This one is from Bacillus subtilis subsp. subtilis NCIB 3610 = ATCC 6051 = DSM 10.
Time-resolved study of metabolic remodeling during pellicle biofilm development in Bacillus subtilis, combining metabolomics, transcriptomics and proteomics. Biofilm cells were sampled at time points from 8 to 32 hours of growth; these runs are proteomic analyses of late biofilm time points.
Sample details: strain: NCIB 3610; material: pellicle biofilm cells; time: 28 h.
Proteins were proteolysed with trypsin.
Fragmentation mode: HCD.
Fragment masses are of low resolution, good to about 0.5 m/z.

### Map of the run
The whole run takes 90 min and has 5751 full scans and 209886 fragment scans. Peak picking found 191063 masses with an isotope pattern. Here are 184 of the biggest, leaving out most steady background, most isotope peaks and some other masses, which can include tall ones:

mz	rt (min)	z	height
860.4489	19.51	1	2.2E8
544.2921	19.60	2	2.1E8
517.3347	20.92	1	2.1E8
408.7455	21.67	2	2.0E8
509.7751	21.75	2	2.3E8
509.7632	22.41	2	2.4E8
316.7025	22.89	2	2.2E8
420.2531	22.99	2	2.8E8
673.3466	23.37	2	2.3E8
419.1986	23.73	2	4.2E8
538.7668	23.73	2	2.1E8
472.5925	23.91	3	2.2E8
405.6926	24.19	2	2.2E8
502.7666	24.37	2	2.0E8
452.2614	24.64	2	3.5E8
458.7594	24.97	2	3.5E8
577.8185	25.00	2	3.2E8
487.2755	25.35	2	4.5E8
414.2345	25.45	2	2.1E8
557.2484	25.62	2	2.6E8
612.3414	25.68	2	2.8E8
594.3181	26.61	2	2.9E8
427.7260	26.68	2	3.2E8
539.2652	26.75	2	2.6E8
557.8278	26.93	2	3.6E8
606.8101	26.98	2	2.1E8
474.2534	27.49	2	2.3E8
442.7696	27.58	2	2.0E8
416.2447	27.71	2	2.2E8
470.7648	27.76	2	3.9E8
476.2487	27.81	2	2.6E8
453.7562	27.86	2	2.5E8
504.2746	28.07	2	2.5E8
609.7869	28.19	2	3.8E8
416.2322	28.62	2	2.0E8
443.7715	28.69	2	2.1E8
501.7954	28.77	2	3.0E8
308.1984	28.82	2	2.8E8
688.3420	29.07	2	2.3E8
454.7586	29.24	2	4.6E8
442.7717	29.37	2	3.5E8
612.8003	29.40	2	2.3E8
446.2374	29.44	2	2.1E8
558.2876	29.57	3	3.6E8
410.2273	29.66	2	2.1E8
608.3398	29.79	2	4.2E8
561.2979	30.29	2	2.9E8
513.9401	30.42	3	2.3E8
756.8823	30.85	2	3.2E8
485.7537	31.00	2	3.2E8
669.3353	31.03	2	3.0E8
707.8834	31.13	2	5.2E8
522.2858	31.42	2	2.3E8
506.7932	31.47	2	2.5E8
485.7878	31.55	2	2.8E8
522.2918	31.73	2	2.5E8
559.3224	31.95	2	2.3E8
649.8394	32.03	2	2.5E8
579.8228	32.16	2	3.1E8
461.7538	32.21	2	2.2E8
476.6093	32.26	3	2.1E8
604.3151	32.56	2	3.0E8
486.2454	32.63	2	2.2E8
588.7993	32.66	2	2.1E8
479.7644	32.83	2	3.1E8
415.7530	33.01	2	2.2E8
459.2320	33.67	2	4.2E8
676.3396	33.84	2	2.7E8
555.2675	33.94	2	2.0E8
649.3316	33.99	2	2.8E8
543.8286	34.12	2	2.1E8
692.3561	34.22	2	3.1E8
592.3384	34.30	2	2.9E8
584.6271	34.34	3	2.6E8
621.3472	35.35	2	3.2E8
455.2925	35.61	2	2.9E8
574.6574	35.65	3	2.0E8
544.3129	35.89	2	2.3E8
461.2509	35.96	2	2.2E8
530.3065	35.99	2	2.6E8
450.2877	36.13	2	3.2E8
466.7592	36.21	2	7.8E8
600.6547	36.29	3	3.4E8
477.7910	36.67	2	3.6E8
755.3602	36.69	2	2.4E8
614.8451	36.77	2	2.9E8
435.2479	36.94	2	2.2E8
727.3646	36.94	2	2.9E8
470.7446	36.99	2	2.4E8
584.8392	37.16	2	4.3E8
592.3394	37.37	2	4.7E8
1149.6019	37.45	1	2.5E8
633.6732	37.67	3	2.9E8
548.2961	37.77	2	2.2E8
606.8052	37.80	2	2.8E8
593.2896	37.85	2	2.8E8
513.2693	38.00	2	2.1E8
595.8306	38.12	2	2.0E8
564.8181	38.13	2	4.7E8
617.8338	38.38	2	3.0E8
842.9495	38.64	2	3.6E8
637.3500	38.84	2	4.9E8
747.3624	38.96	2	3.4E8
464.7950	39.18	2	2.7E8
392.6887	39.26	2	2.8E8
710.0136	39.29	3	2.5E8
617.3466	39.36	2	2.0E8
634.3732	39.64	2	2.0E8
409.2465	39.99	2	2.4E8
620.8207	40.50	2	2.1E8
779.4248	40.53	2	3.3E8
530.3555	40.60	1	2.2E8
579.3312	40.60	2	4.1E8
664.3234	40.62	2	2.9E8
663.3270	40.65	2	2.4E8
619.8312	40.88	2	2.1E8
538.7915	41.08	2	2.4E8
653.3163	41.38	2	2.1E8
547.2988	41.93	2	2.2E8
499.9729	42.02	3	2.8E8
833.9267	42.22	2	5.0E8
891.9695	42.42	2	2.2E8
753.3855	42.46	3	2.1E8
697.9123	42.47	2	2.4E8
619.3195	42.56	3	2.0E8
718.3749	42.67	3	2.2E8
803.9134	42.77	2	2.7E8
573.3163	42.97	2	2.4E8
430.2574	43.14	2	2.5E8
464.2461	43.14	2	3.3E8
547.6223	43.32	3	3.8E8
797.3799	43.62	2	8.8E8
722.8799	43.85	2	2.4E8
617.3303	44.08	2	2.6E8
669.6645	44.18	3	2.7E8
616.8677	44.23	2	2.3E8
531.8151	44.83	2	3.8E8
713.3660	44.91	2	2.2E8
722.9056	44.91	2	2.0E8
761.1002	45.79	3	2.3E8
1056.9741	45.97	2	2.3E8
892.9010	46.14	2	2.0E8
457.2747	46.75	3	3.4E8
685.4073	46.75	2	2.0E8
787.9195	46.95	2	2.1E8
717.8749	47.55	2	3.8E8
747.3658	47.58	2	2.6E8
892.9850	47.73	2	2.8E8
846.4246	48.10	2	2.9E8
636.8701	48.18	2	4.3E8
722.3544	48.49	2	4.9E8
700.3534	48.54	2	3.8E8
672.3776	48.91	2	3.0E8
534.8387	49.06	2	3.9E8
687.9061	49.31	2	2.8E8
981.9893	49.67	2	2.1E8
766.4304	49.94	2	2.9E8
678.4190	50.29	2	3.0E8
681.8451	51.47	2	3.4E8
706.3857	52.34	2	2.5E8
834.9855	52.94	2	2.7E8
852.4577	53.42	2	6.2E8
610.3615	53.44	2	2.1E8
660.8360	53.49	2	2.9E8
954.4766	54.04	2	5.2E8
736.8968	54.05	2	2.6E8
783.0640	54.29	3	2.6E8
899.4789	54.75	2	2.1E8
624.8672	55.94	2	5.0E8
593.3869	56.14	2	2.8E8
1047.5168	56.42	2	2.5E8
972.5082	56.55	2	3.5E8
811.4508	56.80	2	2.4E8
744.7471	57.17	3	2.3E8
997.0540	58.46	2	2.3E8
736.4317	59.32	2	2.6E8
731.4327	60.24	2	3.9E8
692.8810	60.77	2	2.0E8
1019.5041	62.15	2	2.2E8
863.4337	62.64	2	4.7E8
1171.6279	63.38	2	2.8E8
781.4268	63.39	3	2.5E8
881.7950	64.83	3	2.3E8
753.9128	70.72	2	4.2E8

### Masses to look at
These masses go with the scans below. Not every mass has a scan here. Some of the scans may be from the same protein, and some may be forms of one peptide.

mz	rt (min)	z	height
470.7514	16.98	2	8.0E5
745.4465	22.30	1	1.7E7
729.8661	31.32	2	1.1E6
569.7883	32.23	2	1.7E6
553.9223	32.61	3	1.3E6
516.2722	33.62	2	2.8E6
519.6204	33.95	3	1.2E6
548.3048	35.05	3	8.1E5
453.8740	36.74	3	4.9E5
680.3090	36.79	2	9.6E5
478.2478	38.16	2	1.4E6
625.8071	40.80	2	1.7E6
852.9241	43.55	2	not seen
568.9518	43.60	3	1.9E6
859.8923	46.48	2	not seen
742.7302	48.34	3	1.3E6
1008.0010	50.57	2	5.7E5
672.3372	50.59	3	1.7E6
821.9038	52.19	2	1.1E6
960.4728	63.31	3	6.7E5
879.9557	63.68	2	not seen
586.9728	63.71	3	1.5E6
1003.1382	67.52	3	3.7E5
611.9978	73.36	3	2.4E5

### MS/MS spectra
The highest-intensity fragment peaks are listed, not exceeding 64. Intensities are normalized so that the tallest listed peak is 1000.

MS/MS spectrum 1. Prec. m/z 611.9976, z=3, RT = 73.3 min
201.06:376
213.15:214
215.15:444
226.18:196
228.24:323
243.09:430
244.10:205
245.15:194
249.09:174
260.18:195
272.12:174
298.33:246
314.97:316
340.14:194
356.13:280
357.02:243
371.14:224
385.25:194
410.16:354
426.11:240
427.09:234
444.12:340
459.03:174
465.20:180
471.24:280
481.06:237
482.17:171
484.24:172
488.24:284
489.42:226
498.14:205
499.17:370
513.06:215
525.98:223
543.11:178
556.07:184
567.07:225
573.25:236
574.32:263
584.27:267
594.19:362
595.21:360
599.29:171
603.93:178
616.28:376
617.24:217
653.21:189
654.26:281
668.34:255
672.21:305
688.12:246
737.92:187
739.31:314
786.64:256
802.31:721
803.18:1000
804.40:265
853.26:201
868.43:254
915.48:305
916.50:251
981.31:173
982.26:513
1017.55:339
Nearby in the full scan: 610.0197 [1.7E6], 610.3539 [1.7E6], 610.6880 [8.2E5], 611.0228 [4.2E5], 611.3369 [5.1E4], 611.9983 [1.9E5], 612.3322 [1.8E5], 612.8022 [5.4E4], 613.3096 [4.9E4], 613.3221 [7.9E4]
Peak labels:
  260.18 y_2 +LK
  488.24 y_4 +EV
  616.28 y_5 +Q
  802.31 y_6 +W
  915.48 y_7 +I
  356.13 b_3 +NIQ
  410.16 b_7++
  243.09 y_2-NH3
  599.29 y_5-NH3
  654.26 b_6-NH3
  471.24 b_4 or y_4-NH3
Candidate sequences: {"NIQDTVFTIWQEVLK": "near certain, 99%"}

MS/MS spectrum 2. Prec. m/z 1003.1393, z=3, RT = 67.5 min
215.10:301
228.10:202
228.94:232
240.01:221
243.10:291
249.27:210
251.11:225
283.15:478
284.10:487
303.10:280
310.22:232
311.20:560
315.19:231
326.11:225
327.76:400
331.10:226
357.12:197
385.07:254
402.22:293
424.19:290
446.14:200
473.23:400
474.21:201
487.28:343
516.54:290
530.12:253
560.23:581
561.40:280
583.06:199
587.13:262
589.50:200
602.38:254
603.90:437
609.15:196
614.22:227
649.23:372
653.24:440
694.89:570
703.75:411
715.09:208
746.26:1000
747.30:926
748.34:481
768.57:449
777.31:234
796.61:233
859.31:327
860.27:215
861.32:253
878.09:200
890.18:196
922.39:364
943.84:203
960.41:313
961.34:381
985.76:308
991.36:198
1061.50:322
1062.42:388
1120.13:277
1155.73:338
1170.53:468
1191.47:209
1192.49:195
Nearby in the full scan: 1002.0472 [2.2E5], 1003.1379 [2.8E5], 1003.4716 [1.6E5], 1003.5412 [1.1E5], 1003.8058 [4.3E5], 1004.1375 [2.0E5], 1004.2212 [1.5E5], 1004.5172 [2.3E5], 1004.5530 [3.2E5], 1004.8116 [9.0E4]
Peak labels:
  303.10 y_2 +QR
  402.22 y_3 +V
  473.23 y_4 +A
  560.23 y_5 +S
  746.26 y_6 +W
  859.31 y_7 +I
  960.41 y_8 +T
  1061.50 y_9 +T
  694.89 y_12++ +PTE
  1155.73 y_20++
  311.20 b_2 +YF
  424.19 b_3 +L
  1170.53 b_10
  385.07 y_3-NH3
  283.15 a_2
  561.40 y_5 isotope
  860.27 y_7 isotope
Candidate sequences: {"YFLDTGSEAWNMFGPTETTIWSAVQR": "near certain, 99%"}

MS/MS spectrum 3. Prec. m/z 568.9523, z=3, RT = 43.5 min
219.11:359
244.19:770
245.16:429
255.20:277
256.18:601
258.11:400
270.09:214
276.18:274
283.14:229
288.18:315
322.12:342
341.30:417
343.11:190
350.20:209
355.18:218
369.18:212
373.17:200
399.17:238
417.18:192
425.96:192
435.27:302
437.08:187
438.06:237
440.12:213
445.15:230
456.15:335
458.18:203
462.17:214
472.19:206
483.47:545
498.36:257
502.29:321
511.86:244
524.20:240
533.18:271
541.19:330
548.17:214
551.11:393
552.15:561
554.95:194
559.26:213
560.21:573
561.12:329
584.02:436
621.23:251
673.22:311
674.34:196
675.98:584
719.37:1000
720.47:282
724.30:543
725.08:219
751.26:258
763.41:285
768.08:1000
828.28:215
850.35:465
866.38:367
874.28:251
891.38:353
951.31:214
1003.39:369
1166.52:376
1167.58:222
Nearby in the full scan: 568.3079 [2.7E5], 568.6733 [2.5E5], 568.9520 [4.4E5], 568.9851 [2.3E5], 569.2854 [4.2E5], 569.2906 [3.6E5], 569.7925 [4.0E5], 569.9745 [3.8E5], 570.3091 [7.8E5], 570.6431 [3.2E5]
Peak labels:
  276.18 y_2 +EK
  462.17 y_3 +W
  533.18 y_4 +A
  751.26 y_6 +FA
  866.38 y_7 +D
  1003.39 y_8 +H
  502.29 y_8++
  1166.52 y_9 +Y
  584.02 y_9++
  675.98 y_11++ +AI
  724.30 y_12++ +P
  483.47 y_12+++
  768.08 y_13++ +S
  258.11 b_3 +AVS
  355.18 b_4 +P
  551.11 b_10++
  445.15 y_3-NH3 or y_11-H2O+++
  1167.58 y_9 isotope
Candidate sequences: {"AVSPAIYHDFAAWEK": "near certain, 99%"}

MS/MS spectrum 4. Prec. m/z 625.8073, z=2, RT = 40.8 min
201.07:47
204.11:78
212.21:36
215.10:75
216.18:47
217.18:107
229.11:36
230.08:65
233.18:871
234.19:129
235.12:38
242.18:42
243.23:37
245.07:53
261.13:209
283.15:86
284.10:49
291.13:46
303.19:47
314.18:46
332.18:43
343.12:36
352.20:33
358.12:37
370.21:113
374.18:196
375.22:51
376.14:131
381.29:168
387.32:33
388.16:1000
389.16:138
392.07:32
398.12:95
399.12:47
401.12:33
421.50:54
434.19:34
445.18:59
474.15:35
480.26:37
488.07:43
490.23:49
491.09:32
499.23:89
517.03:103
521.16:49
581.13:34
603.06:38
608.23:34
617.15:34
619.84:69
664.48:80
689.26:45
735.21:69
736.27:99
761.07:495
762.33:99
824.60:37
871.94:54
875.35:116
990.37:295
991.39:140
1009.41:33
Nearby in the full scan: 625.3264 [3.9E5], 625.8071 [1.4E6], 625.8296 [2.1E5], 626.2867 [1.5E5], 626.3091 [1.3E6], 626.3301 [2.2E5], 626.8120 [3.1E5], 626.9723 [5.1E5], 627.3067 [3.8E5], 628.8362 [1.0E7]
Peak labels:
  291.13 y_3 +GSK
  388.16 y_4 +P
  381.29 y_7++ +PFE
  875.35 y_8 +N
  990.37 y_9 +D
  261.13 b_2 +FI
  376.14 b_3 +D
  490.23 b_4 +N
  370.21 y_4-H2O
  499.23 y_5-H2O
  358.12 b_3-H2O
  233.18 a_2
  389.16 y_4 isotope
  991.39 y_9 isotope
Candidate sequences: {"FIDNPFEPGSK": "near certain, 99%"}

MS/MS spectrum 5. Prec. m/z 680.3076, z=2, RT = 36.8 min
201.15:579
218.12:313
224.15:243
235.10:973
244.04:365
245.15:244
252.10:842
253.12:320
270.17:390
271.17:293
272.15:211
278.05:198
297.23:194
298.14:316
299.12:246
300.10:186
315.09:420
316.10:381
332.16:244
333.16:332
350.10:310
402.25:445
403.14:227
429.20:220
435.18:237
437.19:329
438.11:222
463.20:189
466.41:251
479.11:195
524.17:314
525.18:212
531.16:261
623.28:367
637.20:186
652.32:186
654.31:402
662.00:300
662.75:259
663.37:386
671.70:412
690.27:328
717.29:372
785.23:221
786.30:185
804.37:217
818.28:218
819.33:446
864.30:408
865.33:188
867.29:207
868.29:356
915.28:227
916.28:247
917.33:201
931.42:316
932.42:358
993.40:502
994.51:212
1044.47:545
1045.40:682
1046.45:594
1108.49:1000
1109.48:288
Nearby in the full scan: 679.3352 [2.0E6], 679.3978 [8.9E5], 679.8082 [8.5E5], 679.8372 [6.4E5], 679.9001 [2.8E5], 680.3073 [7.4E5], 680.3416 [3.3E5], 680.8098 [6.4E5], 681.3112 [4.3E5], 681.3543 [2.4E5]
Peak labels:
  402.25 y_3 +NLR
  531.16 y_4 +E
  717.29 y_5 +W
  864.30 y_6 +F
  993.40 y_7 +E
  1108.49 y_8 +D
  623.28 y_9++ +H
  252.10 b_2 +NH
  270.17 y_2-H2O
  350.10 b_3-NH3
  479.11 b_4-NH3
  224.15 a_2
  865.33 y_6 isotope
  994.51 y_7 isotope
  1109.48 y_8 isotope
Candidate sequences: {"NHDEFWENLR": "near certain, 99%"}

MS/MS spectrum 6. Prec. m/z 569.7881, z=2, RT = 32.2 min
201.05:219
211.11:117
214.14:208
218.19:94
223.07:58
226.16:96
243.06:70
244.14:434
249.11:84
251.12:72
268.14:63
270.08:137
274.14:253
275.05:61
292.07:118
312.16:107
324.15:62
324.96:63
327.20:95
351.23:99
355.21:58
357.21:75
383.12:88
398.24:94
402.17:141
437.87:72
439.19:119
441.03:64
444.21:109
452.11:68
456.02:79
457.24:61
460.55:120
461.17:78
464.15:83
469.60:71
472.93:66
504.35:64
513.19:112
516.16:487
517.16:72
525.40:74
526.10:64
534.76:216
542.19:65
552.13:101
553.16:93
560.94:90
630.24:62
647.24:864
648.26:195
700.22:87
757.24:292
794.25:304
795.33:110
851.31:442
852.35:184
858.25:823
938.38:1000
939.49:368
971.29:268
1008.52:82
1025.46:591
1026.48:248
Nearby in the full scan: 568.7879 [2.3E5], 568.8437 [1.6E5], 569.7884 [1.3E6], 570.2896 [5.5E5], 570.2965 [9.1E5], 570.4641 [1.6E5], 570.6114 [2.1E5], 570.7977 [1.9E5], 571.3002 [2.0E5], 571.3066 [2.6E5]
Peak labels:
  274.14 y_2 +VR
  402.17 y_3 +Q
  516.16 y_4 +N
  647.24 y_5 +M
  324.15 y_5++
  794.25 y_6 +F
  851.31 y_7 +G
  938.38 y_8 +S
  469.60 y_8++
  1025.46 y_9 +S
  513.19 y_9++
  201.05 b_2 +LS
  630.24 y_5-NH3
  270.08 b_3-H2O
  464.15 a_5
  560.94 p-H2O++
  517.16 y_4 isotope
  648.26 y_5 isotope
  795.33 y_6 isotope
  852.35 y_7 isotope
  939.49 y_8 isotope
  1026.48 y_9 isotope
Candidate sequences: {"LSSGFMNQVR": "near certain, 99%"}

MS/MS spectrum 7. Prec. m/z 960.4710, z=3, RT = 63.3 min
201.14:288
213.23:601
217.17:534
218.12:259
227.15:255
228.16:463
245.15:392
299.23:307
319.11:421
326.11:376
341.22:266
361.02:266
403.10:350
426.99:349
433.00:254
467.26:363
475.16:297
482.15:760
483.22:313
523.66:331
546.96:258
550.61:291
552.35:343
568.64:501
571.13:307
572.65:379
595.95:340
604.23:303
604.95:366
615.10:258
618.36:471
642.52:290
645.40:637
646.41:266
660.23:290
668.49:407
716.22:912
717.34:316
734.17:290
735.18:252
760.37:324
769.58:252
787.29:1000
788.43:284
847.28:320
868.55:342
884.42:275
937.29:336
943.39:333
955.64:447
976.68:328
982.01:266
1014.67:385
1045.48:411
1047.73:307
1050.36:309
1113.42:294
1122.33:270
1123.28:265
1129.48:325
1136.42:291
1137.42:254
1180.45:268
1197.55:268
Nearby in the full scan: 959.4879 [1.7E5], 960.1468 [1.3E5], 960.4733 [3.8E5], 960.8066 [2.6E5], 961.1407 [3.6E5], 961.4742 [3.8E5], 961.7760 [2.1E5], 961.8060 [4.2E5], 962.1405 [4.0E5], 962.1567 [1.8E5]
Peak labels:
  319.11 y_3 +TAK
  482.15 y_4 +Y
  645.40 y_5 +Y
  716.22 y_6 +A
  787.29 y_7 +A
  1014.67 y_9 +NL
  1129.48 y_10 +D
  201.14 b_2 +LS
  467.26 b_4 +EH
  734.17 b_7 +PGI
  847.28 b_8 +L
  1136.42 b_10 +EC[Carbamidomethyl]
  568.64 b_10++
  618.36 b_11++ +V
  483.22 y_4 isotope
  646.41 y_5 isotope
  788.43 y_7 isotope
  1137.42 b_10 isotope
Candidate sequences: {"LSEHPGILEC[Carbamidomethyl]VVVADMDNLAAYYTAK": "near certain, 99%"}

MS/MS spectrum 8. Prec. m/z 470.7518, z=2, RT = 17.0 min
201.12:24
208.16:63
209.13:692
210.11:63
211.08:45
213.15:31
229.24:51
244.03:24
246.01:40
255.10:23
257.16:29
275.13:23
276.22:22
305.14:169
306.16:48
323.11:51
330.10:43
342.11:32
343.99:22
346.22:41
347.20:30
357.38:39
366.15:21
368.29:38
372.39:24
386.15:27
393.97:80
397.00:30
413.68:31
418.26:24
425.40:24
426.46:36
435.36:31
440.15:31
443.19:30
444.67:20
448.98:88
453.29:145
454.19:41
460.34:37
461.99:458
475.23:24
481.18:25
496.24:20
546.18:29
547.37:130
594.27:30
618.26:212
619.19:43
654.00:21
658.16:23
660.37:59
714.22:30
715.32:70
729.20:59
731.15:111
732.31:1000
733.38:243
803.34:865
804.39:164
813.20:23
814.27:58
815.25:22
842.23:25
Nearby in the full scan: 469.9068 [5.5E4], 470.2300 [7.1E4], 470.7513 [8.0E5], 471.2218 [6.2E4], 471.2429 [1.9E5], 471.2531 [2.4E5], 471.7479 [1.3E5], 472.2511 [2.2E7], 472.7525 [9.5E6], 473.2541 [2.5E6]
Peak labels:
  246.01 y_2 +AR
  547.37 y_5 +SLT
  618.26 y_6 +A
  732.31 y_7 +N
  803.34 y_8 +A
  209.13 b_2 +HA
  323.11 b_3 +N
  481.18 b_5 +AS
  594.27 b_6 +L
  330.10 y_3-NH3
  443.19 y_4-NH3
  715.32 y_7-NH3
  305.14 b_3-H2O
  461.99 p-H2O++
  619.19 y_6 isotope
  733.38 y_7 isotope
  804.39 y_8 isotope
Candidate sequences: {"HANASLTAR": "near certain, 99%"}

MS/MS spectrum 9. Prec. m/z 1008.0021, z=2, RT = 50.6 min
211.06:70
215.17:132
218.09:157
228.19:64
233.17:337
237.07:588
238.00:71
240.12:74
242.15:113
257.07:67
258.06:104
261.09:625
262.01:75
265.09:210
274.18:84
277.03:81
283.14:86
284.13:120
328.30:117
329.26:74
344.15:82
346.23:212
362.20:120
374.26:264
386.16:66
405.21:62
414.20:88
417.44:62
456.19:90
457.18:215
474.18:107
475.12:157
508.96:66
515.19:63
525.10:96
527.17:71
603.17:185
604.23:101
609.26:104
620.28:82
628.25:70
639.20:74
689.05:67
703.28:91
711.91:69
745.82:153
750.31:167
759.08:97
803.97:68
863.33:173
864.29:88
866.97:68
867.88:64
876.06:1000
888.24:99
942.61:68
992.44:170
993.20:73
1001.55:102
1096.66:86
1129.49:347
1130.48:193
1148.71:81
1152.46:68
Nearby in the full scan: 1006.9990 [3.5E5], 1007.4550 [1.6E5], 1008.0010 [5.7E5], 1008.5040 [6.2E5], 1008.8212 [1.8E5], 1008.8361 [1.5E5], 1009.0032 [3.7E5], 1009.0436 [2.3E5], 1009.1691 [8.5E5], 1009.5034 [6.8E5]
Peak labels:
  218.09 y_2 +AK
  346.23 y_3 +Q
  474.18 y_4 +Q
  603.17 y_5 +E
  750.31 y_6 +F
  863.33 y_7 +L
  992.44 y_8 +E
  1129.49 y_9 +H
  745.82 y_12++ +ITF
  876.06 y_14++ +PY
  265.09 b_2 +TY
  362.20 b_3 +P
  525.10 b_4 +Y
  1152.46 b_9
  456.19 y_4-H2O
  457.18 y_4-NH3
  866.97 y_14-H2O++
  344.15 b_3-H2O
  620.28 b_5-H2O
  237.07 a_2
  864.29 y_7 isotope
  1130.48 y_9 isotope
Candidate sequences: {"TYPYITFHELFEQQAK": "near certain, 99%"}

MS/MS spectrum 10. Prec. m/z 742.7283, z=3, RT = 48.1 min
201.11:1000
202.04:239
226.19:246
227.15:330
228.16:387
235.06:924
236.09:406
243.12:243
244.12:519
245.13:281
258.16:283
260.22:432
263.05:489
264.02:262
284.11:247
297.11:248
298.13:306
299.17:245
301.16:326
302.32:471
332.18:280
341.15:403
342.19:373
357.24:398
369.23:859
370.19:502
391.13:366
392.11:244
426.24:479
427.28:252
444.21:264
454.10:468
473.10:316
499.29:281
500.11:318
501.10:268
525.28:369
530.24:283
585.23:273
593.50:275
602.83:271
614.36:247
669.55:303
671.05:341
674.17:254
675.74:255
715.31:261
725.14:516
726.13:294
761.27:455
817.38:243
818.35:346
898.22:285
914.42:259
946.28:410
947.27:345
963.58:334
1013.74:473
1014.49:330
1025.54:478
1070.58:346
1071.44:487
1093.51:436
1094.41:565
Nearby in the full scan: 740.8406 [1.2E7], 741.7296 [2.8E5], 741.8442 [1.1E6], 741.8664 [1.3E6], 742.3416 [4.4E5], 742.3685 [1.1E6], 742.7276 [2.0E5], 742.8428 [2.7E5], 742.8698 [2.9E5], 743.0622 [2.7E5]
Peak labels:
  244.12 y_2 +PK
  530.24 y_5 +TGK
  761.27 y_8 +SGS
  1025.54 y_10 +YT
  914.42 y_17++
  1013.74 y_19++ +TP
  201.11 b_2 +TV
  226.19 y_2-H2O
  284.11 b_3-H2O
Candidate sequences: {"TVTPENLAYVIYTSGSTGKPK": "very likely, 90%"}

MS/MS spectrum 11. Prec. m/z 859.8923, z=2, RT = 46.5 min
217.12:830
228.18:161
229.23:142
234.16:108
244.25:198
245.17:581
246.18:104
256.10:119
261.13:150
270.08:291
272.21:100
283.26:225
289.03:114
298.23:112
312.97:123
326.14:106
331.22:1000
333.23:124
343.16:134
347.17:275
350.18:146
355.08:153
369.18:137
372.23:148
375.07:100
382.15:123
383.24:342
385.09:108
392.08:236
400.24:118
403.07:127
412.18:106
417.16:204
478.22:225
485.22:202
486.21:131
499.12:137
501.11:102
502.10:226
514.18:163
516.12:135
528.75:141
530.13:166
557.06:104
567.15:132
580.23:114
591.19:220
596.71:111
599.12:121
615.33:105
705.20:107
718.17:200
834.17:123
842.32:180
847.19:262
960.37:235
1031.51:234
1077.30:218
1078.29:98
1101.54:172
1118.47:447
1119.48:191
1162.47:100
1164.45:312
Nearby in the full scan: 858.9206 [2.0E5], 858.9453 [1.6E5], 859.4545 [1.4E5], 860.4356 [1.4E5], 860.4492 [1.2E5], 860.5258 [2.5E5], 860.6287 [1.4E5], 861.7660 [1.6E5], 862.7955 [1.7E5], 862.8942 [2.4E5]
Peak labels:
  333.23 y_3 +SVK
  591.19 y_5 +EE
  705.20 y_6 +N
  834.17 y_7 +E
  1077.30 y_9 +GW
  1164.45 y_10 +S
  245.17 b_2 +ML
  392.08 b_3 +F
  217.12 a_2
  1078.29 y_9 isotope
Candidate sequences: {"MLFYSGWENEESVK": "near certain, 99%"}

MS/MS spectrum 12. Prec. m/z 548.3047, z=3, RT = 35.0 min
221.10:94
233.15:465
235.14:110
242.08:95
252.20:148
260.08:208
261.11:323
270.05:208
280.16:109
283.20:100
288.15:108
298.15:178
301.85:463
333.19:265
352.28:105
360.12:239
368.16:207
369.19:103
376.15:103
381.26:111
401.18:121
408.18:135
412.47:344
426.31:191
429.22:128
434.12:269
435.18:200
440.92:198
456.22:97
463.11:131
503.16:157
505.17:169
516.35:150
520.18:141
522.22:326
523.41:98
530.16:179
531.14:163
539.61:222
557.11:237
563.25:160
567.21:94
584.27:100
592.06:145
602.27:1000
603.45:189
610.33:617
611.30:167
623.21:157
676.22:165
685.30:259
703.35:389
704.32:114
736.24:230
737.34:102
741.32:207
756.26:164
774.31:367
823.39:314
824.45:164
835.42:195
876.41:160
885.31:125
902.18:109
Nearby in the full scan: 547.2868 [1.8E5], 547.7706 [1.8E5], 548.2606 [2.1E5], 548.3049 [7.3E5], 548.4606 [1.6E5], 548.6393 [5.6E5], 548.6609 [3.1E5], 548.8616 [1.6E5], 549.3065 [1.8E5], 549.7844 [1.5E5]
Peak labels:
  333.19 y_2 +WK
  434.12 y_3 +T
  505.17 y_4 +A
  602.27 y_5 +P
  301.85 y_5++
  703.35 y_6 +T
  352.28 y_6++
  774.31 y_7 +A
  567.21 y_10++ +VMQ
  610.33 b_6
  741.32 b_7 +M
  584.27 y_5-H2O
  685.30 y_6-H2O
  603.45 y_5 isotope
  611.30 b_6 isotope
  704.32 y_6 isotope
Candidate sequences: {"AIKPTVMQATPATWK": "near certain, 99%"}

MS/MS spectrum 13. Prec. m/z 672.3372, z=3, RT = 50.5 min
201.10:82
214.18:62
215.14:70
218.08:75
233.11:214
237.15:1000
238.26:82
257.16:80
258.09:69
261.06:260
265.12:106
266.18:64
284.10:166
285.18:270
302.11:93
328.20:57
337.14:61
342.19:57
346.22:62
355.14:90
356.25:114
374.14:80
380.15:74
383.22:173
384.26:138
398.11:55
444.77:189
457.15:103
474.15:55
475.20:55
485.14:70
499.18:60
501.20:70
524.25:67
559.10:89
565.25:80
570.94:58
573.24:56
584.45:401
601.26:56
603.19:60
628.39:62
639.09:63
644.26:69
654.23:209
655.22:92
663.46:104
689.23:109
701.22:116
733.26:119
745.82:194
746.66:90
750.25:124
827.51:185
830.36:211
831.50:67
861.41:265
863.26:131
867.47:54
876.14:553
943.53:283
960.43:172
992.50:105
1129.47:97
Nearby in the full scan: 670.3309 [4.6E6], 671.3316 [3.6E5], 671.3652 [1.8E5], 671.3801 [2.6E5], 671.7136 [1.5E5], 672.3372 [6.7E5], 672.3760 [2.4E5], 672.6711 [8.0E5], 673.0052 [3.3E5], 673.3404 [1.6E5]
The same neutral mass as scan 9, in a different charge state and at about the same time. Recurring here: scan 9's y_4, y_5, y_6, y_7, y_8, y_9, y_12++ and y_14++.
Peak labels:
  218.08 y_2 +AK
  346.22 y_3 +Q
  474.15 y_4 +Q
  603.19 y_5 +E
  302.11 y_5++
  750.25 y_6 +F
  863.26 y_7 +L
  992.50 y_8 +E
  1129.47 y_9 +H
  565.25 y_9++
  689.23 y_11++ +TF
  745.82 y_12++ +I
  827.51 y_13++ +Y
  876.14 y_14++ +P
  584.45 y_14+++
  265.12 b_2 +TY
  201.10 y_2-NH3
  328.20 y_3-H2O
  457.15 y_4-NH3
  733.26 y_6-NH3
  237.15 a_2
Candidate sequences: {"TYPYITFHELFEQQAK": "near certain, 99%"}

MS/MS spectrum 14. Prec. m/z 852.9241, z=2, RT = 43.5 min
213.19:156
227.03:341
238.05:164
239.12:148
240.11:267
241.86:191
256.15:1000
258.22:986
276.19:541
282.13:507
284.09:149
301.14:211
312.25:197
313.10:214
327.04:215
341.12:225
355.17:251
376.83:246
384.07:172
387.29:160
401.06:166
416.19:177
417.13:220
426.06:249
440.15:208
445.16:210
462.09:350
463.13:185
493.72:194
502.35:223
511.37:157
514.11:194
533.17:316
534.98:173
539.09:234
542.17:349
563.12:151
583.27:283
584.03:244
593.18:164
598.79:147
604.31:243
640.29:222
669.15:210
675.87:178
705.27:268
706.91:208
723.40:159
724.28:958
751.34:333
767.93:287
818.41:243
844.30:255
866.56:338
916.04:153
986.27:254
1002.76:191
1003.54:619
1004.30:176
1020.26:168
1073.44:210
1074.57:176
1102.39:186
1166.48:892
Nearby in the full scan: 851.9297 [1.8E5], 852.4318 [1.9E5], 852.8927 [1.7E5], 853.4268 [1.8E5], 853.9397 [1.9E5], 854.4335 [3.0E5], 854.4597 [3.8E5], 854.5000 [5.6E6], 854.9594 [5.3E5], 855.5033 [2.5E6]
The same neutral mass as scan 3, in a different charge state and at about the same time. Recurring here: that scan's y_6, y_7, y_8, y_8++, y_9, y_11++, y_12++ and y_13++.
Peak labels:
  276.19 y_2 +EK
  462.09 y_3 +W
  533.17 y_4 +A
  604.31 y_5 +A
  751.34 y_6 +F
  866.56 y_7 +D
  1003.54 y_8 +H
  502.35 y_8++
  1166.48 y_9 +Y
  640.29 y_10++ +I
  675.87 y_11++ +A
  724.28 y_12++ +P
  767.93 y_13++ +S
  258.22 b_3 +AVS
  355.17 b_4 +P
  426.06 b_5 +A
  539.09 b_6 +I
  445.16 y_3-NH3
  240.11 b_3-H2O
  327.04 a_4
  511.37 a_6
Candidate sequences: {"AVSPAIYHDFAAWEK": "near certain, 99%"}

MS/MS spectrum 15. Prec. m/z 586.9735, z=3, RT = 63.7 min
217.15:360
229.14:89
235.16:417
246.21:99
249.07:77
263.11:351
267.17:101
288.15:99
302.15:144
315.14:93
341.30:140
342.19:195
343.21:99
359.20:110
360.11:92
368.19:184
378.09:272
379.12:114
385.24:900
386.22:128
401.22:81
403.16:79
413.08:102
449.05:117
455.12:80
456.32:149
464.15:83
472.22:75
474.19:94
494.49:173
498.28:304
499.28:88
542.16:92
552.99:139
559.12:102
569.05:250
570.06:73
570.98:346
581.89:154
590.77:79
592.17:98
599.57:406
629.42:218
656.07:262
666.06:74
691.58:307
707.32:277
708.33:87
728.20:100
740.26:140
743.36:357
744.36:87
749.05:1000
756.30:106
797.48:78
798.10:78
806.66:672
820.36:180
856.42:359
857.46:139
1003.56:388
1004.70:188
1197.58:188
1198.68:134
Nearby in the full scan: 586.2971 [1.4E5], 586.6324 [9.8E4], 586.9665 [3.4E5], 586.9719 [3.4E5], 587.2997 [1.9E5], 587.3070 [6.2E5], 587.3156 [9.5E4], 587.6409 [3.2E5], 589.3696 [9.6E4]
Peak labels:
  288.15 y_2 +IR
  385.24 y_3 +P
  498.28 y_4 +L
  629.42 y_5 +M
  315.14 y_5++
  743.36 y_6 +N
  856.42 y_7 +L
  1003.56 y_8 +F
  570.98 y_9++ +H
  1197.58 y_10 +G
  599.57 y_10++
  656.07 y_11++ +I
  691.58 y_12++ +A
  749.05 y_13++ +D
  806.66 y_14++ +D
  263.11 b_2 +FD
  378.09 b_3 +D
  449.05 b_4 +A
  756.30 b_7 +IGH
  368.19 y_3-NH3
  797.48 y_14-H2O++
  235.16 a_2
  386.22 y_3 isotope
  499.28 y_4 isotope
  744.36 y_6 isotope
  857.46 y_7 isotope
  1004.70 y_8 isotope
  1198.68 y_10 isotope
Candidate sequences: {"FDDAIGHFLNMLPIR": "near certain, 99%"}

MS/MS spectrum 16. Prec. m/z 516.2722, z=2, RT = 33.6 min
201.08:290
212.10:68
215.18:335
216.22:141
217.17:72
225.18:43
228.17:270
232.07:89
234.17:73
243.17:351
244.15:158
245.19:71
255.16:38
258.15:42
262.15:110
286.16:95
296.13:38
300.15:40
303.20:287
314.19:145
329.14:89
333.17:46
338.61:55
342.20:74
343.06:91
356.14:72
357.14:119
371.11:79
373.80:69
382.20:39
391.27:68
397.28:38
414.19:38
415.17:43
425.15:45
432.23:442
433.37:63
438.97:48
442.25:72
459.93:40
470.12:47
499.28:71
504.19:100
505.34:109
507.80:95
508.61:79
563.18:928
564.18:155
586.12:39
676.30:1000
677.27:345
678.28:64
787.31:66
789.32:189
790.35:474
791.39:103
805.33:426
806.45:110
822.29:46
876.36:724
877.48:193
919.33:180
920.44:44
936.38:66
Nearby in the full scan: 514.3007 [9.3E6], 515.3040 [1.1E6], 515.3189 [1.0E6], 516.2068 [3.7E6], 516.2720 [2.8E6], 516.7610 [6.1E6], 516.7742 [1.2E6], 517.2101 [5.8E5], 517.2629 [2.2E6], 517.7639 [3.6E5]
Peak labels:
  262.15 y_2 +SR
  391.27 y_3 +E
  504.19 y_4 +I
  676.30 y_6 +GD
  789.32 y_7 +L
  243.17 b_2 +IE
  356.14 b_3 +L
  225.18 b_2-H2O
  215.18 a_2
  677.27 y_6 isotope
Candidate sequences: {"IELGDIESR": "very likely, 90%", "LELDEEKR": "long shot, 5%"}
The evidence is split between these peptides.

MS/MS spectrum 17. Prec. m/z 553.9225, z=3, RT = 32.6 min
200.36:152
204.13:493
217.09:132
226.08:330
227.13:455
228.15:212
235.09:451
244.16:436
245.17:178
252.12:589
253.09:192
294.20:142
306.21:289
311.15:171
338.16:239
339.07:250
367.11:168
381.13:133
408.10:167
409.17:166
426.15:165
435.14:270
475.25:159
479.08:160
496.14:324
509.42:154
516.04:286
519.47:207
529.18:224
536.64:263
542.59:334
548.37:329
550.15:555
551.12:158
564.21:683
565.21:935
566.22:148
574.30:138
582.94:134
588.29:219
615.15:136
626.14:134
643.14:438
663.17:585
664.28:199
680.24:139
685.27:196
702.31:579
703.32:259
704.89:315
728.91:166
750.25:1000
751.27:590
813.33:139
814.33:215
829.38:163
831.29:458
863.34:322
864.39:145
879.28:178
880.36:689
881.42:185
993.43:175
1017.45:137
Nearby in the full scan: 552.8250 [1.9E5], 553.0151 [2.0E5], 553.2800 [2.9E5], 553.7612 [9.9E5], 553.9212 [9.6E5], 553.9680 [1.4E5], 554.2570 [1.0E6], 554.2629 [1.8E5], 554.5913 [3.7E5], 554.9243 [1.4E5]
Compared with scan 5, the neutral mass is about 300.15 Da heavier. Recurring here: scan 5's b_2. Shifted by that mass: that scan's y_3 to 702.31 (y_6 here), y_4 to 831.29 (y_7 here), y_5 to 1017.45 (y_8 here).
Peak labels:
  204.13 y_2 +GK
  475.25 y_4 +RD
  588.29 y_5 +L
  702.31 y_6 +N
  831.29 y_7 +E
  1017.45 y_8 +W
  509.42 y_8++
  582.94 y_9++ +F
  704.89 y_11++ +DE
  252.12 b_2 +NH
  367.11 b_3 +D
  496.14 b_4 +E
  643.14 b_5 +F
  829.38 b_6 +W
  536.64 b_8++ +EN
  728.91 b_11++ +LRD
  685.27 y_6-NH3
  813.33 y_7-H2O
  814.33 y_7-NH3
  479.08 b_4-NH3
  626.14 b_5-NH3
  339.07 a_3
  703.32 y_6 isotope
Candidate sequences: {"NHDEFWENLRDGK": "near certain, 99%"}

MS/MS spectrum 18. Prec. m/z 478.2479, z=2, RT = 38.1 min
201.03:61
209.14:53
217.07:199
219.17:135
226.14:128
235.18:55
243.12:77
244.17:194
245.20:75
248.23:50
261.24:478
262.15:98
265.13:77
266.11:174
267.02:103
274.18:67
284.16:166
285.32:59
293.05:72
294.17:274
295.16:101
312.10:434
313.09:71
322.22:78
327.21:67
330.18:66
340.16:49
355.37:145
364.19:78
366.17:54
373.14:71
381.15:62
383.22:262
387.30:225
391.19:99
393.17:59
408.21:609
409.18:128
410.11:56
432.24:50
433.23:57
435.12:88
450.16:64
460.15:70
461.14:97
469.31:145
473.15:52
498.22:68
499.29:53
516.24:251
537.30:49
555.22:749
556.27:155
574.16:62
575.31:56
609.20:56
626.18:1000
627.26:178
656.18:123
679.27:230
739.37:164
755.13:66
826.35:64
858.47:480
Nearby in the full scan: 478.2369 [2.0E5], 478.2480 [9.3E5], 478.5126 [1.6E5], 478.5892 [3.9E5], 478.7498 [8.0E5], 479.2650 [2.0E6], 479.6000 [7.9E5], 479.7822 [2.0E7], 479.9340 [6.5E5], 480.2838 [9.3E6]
Peak labels:
  261.24 y_2 +NK
  408.21 y_3 +F
  555.22 y_4 +F
  626.18 y_5 +A
  739.37 y_6 +I
  826.35 y_7 +S
  217.07 b_2 +ES
  330.18 b_3 +I
  243.12 y_2-H2O
  244.17 y_2-NH3
  391.19 y_3-NH3
  537.30 y_4-H2O
  609.20 y_5-NH3
  312.10 b_3-H2O
  383.22 b_4-H2O
  373.14 a_4
  469.31 p-H2O++
  409.18 y_3 isotope
  556.27 y_4 isotope
  627.26 y_5 isotope
Candidate sequences: {"ESIAFFNK": "near certain, 99%"}

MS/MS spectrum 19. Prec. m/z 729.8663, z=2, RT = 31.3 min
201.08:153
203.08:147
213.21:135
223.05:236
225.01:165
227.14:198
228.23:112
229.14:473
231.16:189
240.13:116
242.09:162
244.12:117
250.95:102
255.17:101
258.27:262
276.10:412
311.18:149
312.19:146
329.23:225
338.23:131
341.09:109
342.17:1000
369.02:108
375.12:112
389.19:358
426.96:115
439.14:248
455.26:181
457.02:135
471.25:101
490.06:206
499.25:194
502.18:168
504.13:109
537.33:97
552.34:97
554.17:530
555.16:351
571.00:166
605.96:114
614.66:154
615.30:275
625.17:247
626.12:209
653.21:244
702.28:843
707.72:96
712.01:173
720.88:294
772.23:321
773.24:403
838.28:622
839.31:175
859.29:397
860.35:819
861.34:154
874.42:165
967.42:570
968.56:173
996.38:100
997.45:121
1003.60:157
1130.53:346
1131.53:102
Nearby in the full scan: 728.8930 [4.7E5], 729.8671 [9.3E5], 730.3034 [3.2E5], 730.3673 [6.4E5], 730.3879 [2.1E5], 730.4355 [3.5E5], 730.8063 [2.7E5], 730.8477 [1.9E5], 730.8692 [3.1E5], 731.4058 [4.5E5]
Peak labels:
  338.23 y_2 +YR
  439.14 y_3 +T
  552.34 y_4 +L
  653.21 y_5 +T
  838.28 y_7 +GQ
  967.42 y_8 +E
  1130.53 y_9 +Y
  242.09 b_3 +AAV
  329.23 b_4 +S
  311.18 b_4-H2O
  720.88 p-H2O++
  839.31 y_7 isotope
  968.56 y_8 isotope
  1131.53 y_9 isotope
Candidate sequences: {"AAVSYEGQTLTYR": "near certain, 99%"}

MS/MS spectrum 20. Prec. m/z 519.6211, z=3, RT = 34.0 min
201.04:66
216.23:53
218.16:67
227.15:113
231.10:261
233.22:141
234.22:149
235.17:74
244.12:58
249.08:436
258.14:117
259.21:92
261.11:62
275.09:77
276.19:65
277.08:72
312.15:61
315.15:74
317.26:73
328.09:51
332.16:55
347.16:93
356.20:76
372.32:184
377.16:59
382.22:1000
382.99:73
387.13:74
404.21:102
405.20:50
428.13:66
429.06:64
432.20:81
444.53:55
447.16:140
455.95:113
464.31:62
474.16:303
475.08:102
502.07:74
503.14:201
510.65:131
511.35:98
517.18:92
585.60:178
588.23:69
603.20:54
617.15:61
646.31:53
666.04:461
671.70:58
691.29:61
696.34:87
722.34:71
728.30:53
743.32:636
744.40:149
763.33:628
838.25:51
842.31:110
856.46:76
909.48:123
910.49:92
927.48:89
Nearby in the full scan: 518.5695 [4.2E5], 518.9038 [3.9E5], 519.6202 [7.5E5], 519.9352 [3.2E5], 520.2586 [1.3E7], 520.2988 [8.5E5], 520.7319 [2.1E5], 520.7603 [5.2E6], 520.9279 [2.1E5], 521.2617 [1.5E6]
Peak labels:
  517.18 y_4
  646.31 y_5 +E
  743.32 y_6 +P
  856.46 y_7 +L
  927.48 y_8 +A
  464.31 y_8++
  666.04 y_12++
  722.34 y_13++ +L
  227.15 b_2 +IL
  387.13 b_3 +C[Carbamidomethyl]
  447.16 b_9-H2O++
  372.32 y_6++ or y_10+++
  744.40 y_6 isotope
Candidate sequences: {"ILC[Carbamidomethyl]GGEALPETLKR": "near certain, 99%"}

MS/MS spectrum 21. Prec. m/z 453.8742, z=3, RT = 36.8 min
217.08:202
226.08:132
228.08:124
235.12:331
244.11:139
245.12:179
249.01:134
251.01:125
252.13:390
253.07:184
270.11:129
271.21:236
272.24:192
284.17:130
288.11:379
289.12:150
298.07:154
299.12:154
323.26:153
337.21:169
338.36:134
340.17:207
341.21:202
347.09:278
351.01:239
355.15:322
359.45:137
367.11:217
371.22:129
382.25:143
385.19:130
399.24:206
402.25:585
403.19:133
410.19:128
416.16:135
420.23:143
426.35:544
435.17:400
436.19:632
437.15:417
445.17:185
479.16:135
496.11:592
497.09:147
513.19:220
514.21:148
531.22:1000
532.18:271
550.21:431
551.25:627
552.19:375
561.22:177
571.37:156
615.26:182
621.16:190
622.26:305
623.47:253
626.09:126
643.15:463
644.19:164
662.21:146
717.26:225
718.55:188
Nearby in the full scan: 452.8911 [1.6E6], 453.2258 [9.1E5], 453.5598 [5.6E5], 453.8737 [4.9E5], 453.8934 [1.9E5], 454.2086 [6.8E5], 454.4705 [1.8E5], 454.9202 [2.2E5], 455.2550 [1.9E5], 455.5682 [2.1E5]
The same neutral mass as scan 5, at another charge and at about the same time. Recurring here: that scan's b_2, y_3, y_4 and y_5.
Peak labels:
  288.11 y_2 +LR
  402.25 y_3 +N
  531.22 y_4 +E
  717.26 y_5 +W
  252.13 b_2 +NH
  367.11 b_3 +D
  496.11 b_4 +E
  643.15 b_5 +F
  270.11 y_2-H2O
  385.19 y_3-NH3
  513.19 y_4-H2O
  403.19 y_3 isotope
  532.18 y_4 isotope
  644.19 b_5 isotope
Candidate sequences: {"NHDEFWENLR": "near certain, 99%"}

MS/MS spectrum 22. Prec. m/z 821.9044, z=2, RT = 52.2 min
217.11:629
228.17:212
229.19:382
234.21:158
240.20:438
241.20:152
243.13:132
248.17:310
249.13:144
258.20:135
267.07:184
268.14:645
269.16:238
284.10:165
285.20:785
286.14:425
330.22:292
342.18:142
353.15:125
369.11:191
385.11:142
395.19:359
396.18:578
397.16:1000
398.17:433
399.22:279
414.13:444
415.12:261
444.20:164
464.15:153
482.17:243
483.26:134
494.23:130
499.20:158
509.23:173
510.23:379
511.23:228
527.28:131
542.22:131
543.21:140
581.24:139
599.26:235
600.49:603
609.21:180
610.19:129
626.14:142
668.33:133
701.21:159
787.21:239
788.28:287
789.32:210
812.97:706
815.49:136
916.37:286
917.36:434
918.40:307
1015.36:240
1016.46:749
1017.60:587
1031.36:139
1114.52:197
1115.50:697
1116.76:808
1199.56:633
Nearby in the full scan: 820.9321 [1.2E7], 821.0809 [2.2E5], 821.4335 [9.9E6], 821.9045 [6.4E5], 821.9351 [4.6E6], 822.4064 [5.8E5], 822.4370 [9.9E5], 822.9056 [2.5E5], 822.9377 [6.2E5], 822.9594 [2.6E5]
Peak labels:
  234.21 y_2 +SK
  494.23 y_4 +FI
  581.24 y_5 +S
  668.33 y_6 +S
  815.49 y_7 +F
  916.37 y_8 +T
  1031.36 y_9 +D
  1199.56 y_11 +PA
  600.49 y_11++
  217.11 b_2 +SE
  330.22 b_3 +L
  444.20 b_4 +N
  812.97 p-H2O++
Candidate sequences: {"SELNPADTFSSFISK": "near certain, 99%"}

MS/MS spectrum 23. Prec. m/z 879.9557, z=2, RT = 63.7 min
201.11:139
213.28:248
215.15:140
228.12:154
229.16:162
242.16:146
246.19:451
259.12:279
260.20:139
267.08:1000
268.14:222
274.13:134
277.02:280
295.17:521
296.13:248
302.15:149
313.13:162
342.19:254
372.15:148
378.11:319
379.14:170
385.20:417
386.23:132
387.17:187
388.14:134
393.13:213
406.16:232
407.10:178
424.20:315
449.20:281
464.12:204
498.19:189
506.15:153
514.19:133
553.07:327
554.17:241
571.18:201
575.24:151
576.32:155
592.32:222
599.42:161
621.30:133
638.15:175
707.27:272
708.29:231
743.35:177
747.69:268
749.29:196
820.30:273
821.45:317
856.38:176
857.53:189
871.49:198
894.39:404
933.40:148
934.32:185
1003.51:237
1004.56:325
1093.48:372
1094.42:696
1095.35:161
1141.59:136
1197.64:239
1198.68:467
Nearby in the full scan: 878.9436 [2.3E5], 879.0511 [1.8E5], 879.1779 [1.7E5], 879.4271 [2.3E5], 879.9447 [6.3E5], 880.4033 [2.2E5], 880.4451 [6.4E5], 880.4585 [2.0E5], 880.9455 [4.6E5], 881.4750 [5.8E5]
The same neutral mass as scan 15, at another charge and at about the same time. Shared peaks include that scan's b_4, y_3, y_4, y_6, y_7, y_8, y_10 and y_10++.
Peak labels:
  385.20 y_3 +PIR
  498.19 y_4 +L
  743.35 y_6 +NM
  856.38 y_7 +L
  1003.51 y_8 +F
  1197.64 y_10 +GH
  599.42 y_10++
  378.11 b_3 +FDD
  449.20 b_4 +A
  386.23 y_3 isotope
Candidate sequences: {"FDDAIGHFLNMLPIR": "very likely, 90%"}

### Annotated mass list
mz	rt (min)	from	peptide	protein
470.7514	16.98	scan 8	HANASLTAR	pksJ
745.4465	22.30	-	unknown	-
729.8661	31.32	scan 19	AAVSYEGQTLTYR	pksJ
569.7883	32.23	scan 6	LSSGFMNQVR	pksJ
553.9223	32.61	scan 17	NHDEFWENLRDGK	pksJ
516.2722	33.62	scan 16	IELGDIESR	pksJ
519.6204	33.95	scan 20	ILC[Carbamidomethyl]GGEALPETLKR	pksJ
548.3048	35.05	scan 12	AIKPTVMQATPATWK	pksJ
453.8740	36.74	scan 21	NHDEFWENLR	pksJ
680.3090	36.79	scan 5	NHDEFWENLR	pksJ
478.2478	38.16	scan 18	ESIAFFNK	pksJ
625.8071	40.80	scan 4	FIDNPFEPGSK	pksJ
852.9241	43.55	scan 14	AVSPAIYHDFAAWEK	pksJ
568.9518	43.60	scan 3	AVSPAIYHDFAAWEK	pksJ
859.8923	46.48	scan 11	MLFYSGWENEESVK	pksJ
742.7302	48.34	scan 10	TVTPENLAYVIYTSGSTGKPK	pksJ
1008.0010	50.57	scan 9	TYPYITFHELFEQQAK	pksJ
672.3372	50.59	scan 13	TYPYITFHELFEQQAK	pksJ
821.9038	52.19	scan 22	SELNPADTFSSFISK	pksJ
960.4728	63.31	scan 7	LSEHPGILEC[Carbamidomethyl]VVVADMDNLAAYYTAK	pksJ
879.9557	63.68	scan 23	FDDAIGHFLNMLPIR	pksJ
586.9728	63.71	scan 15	FDDAIGHFLNMLPIR	pksJ
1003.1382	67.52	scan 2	YFLDTGSEAWNMFGPTETTIWSAVQR	pksJ
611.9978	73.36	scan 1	NIQDTVFTIWQEVLK	pksJ

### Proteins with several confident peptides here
- Scans 1, 2, 3, 4, 5, 6, 7, 8, 9, 10, 11, 12, 13, 14, 15, 16, 17, 18, 19, 20, 21, 22 and 23: 19 peptides of Polyketide synthase PksJ (pksJ, P40806). These scans cover residues 854-868, 917-926, 971-1000, 1150-1165, 1171-1183, 1295-1315, 1388-1456, 1515-1525, 1558-1601, 1658-1672 and 1777-1797 of its 5043 residues.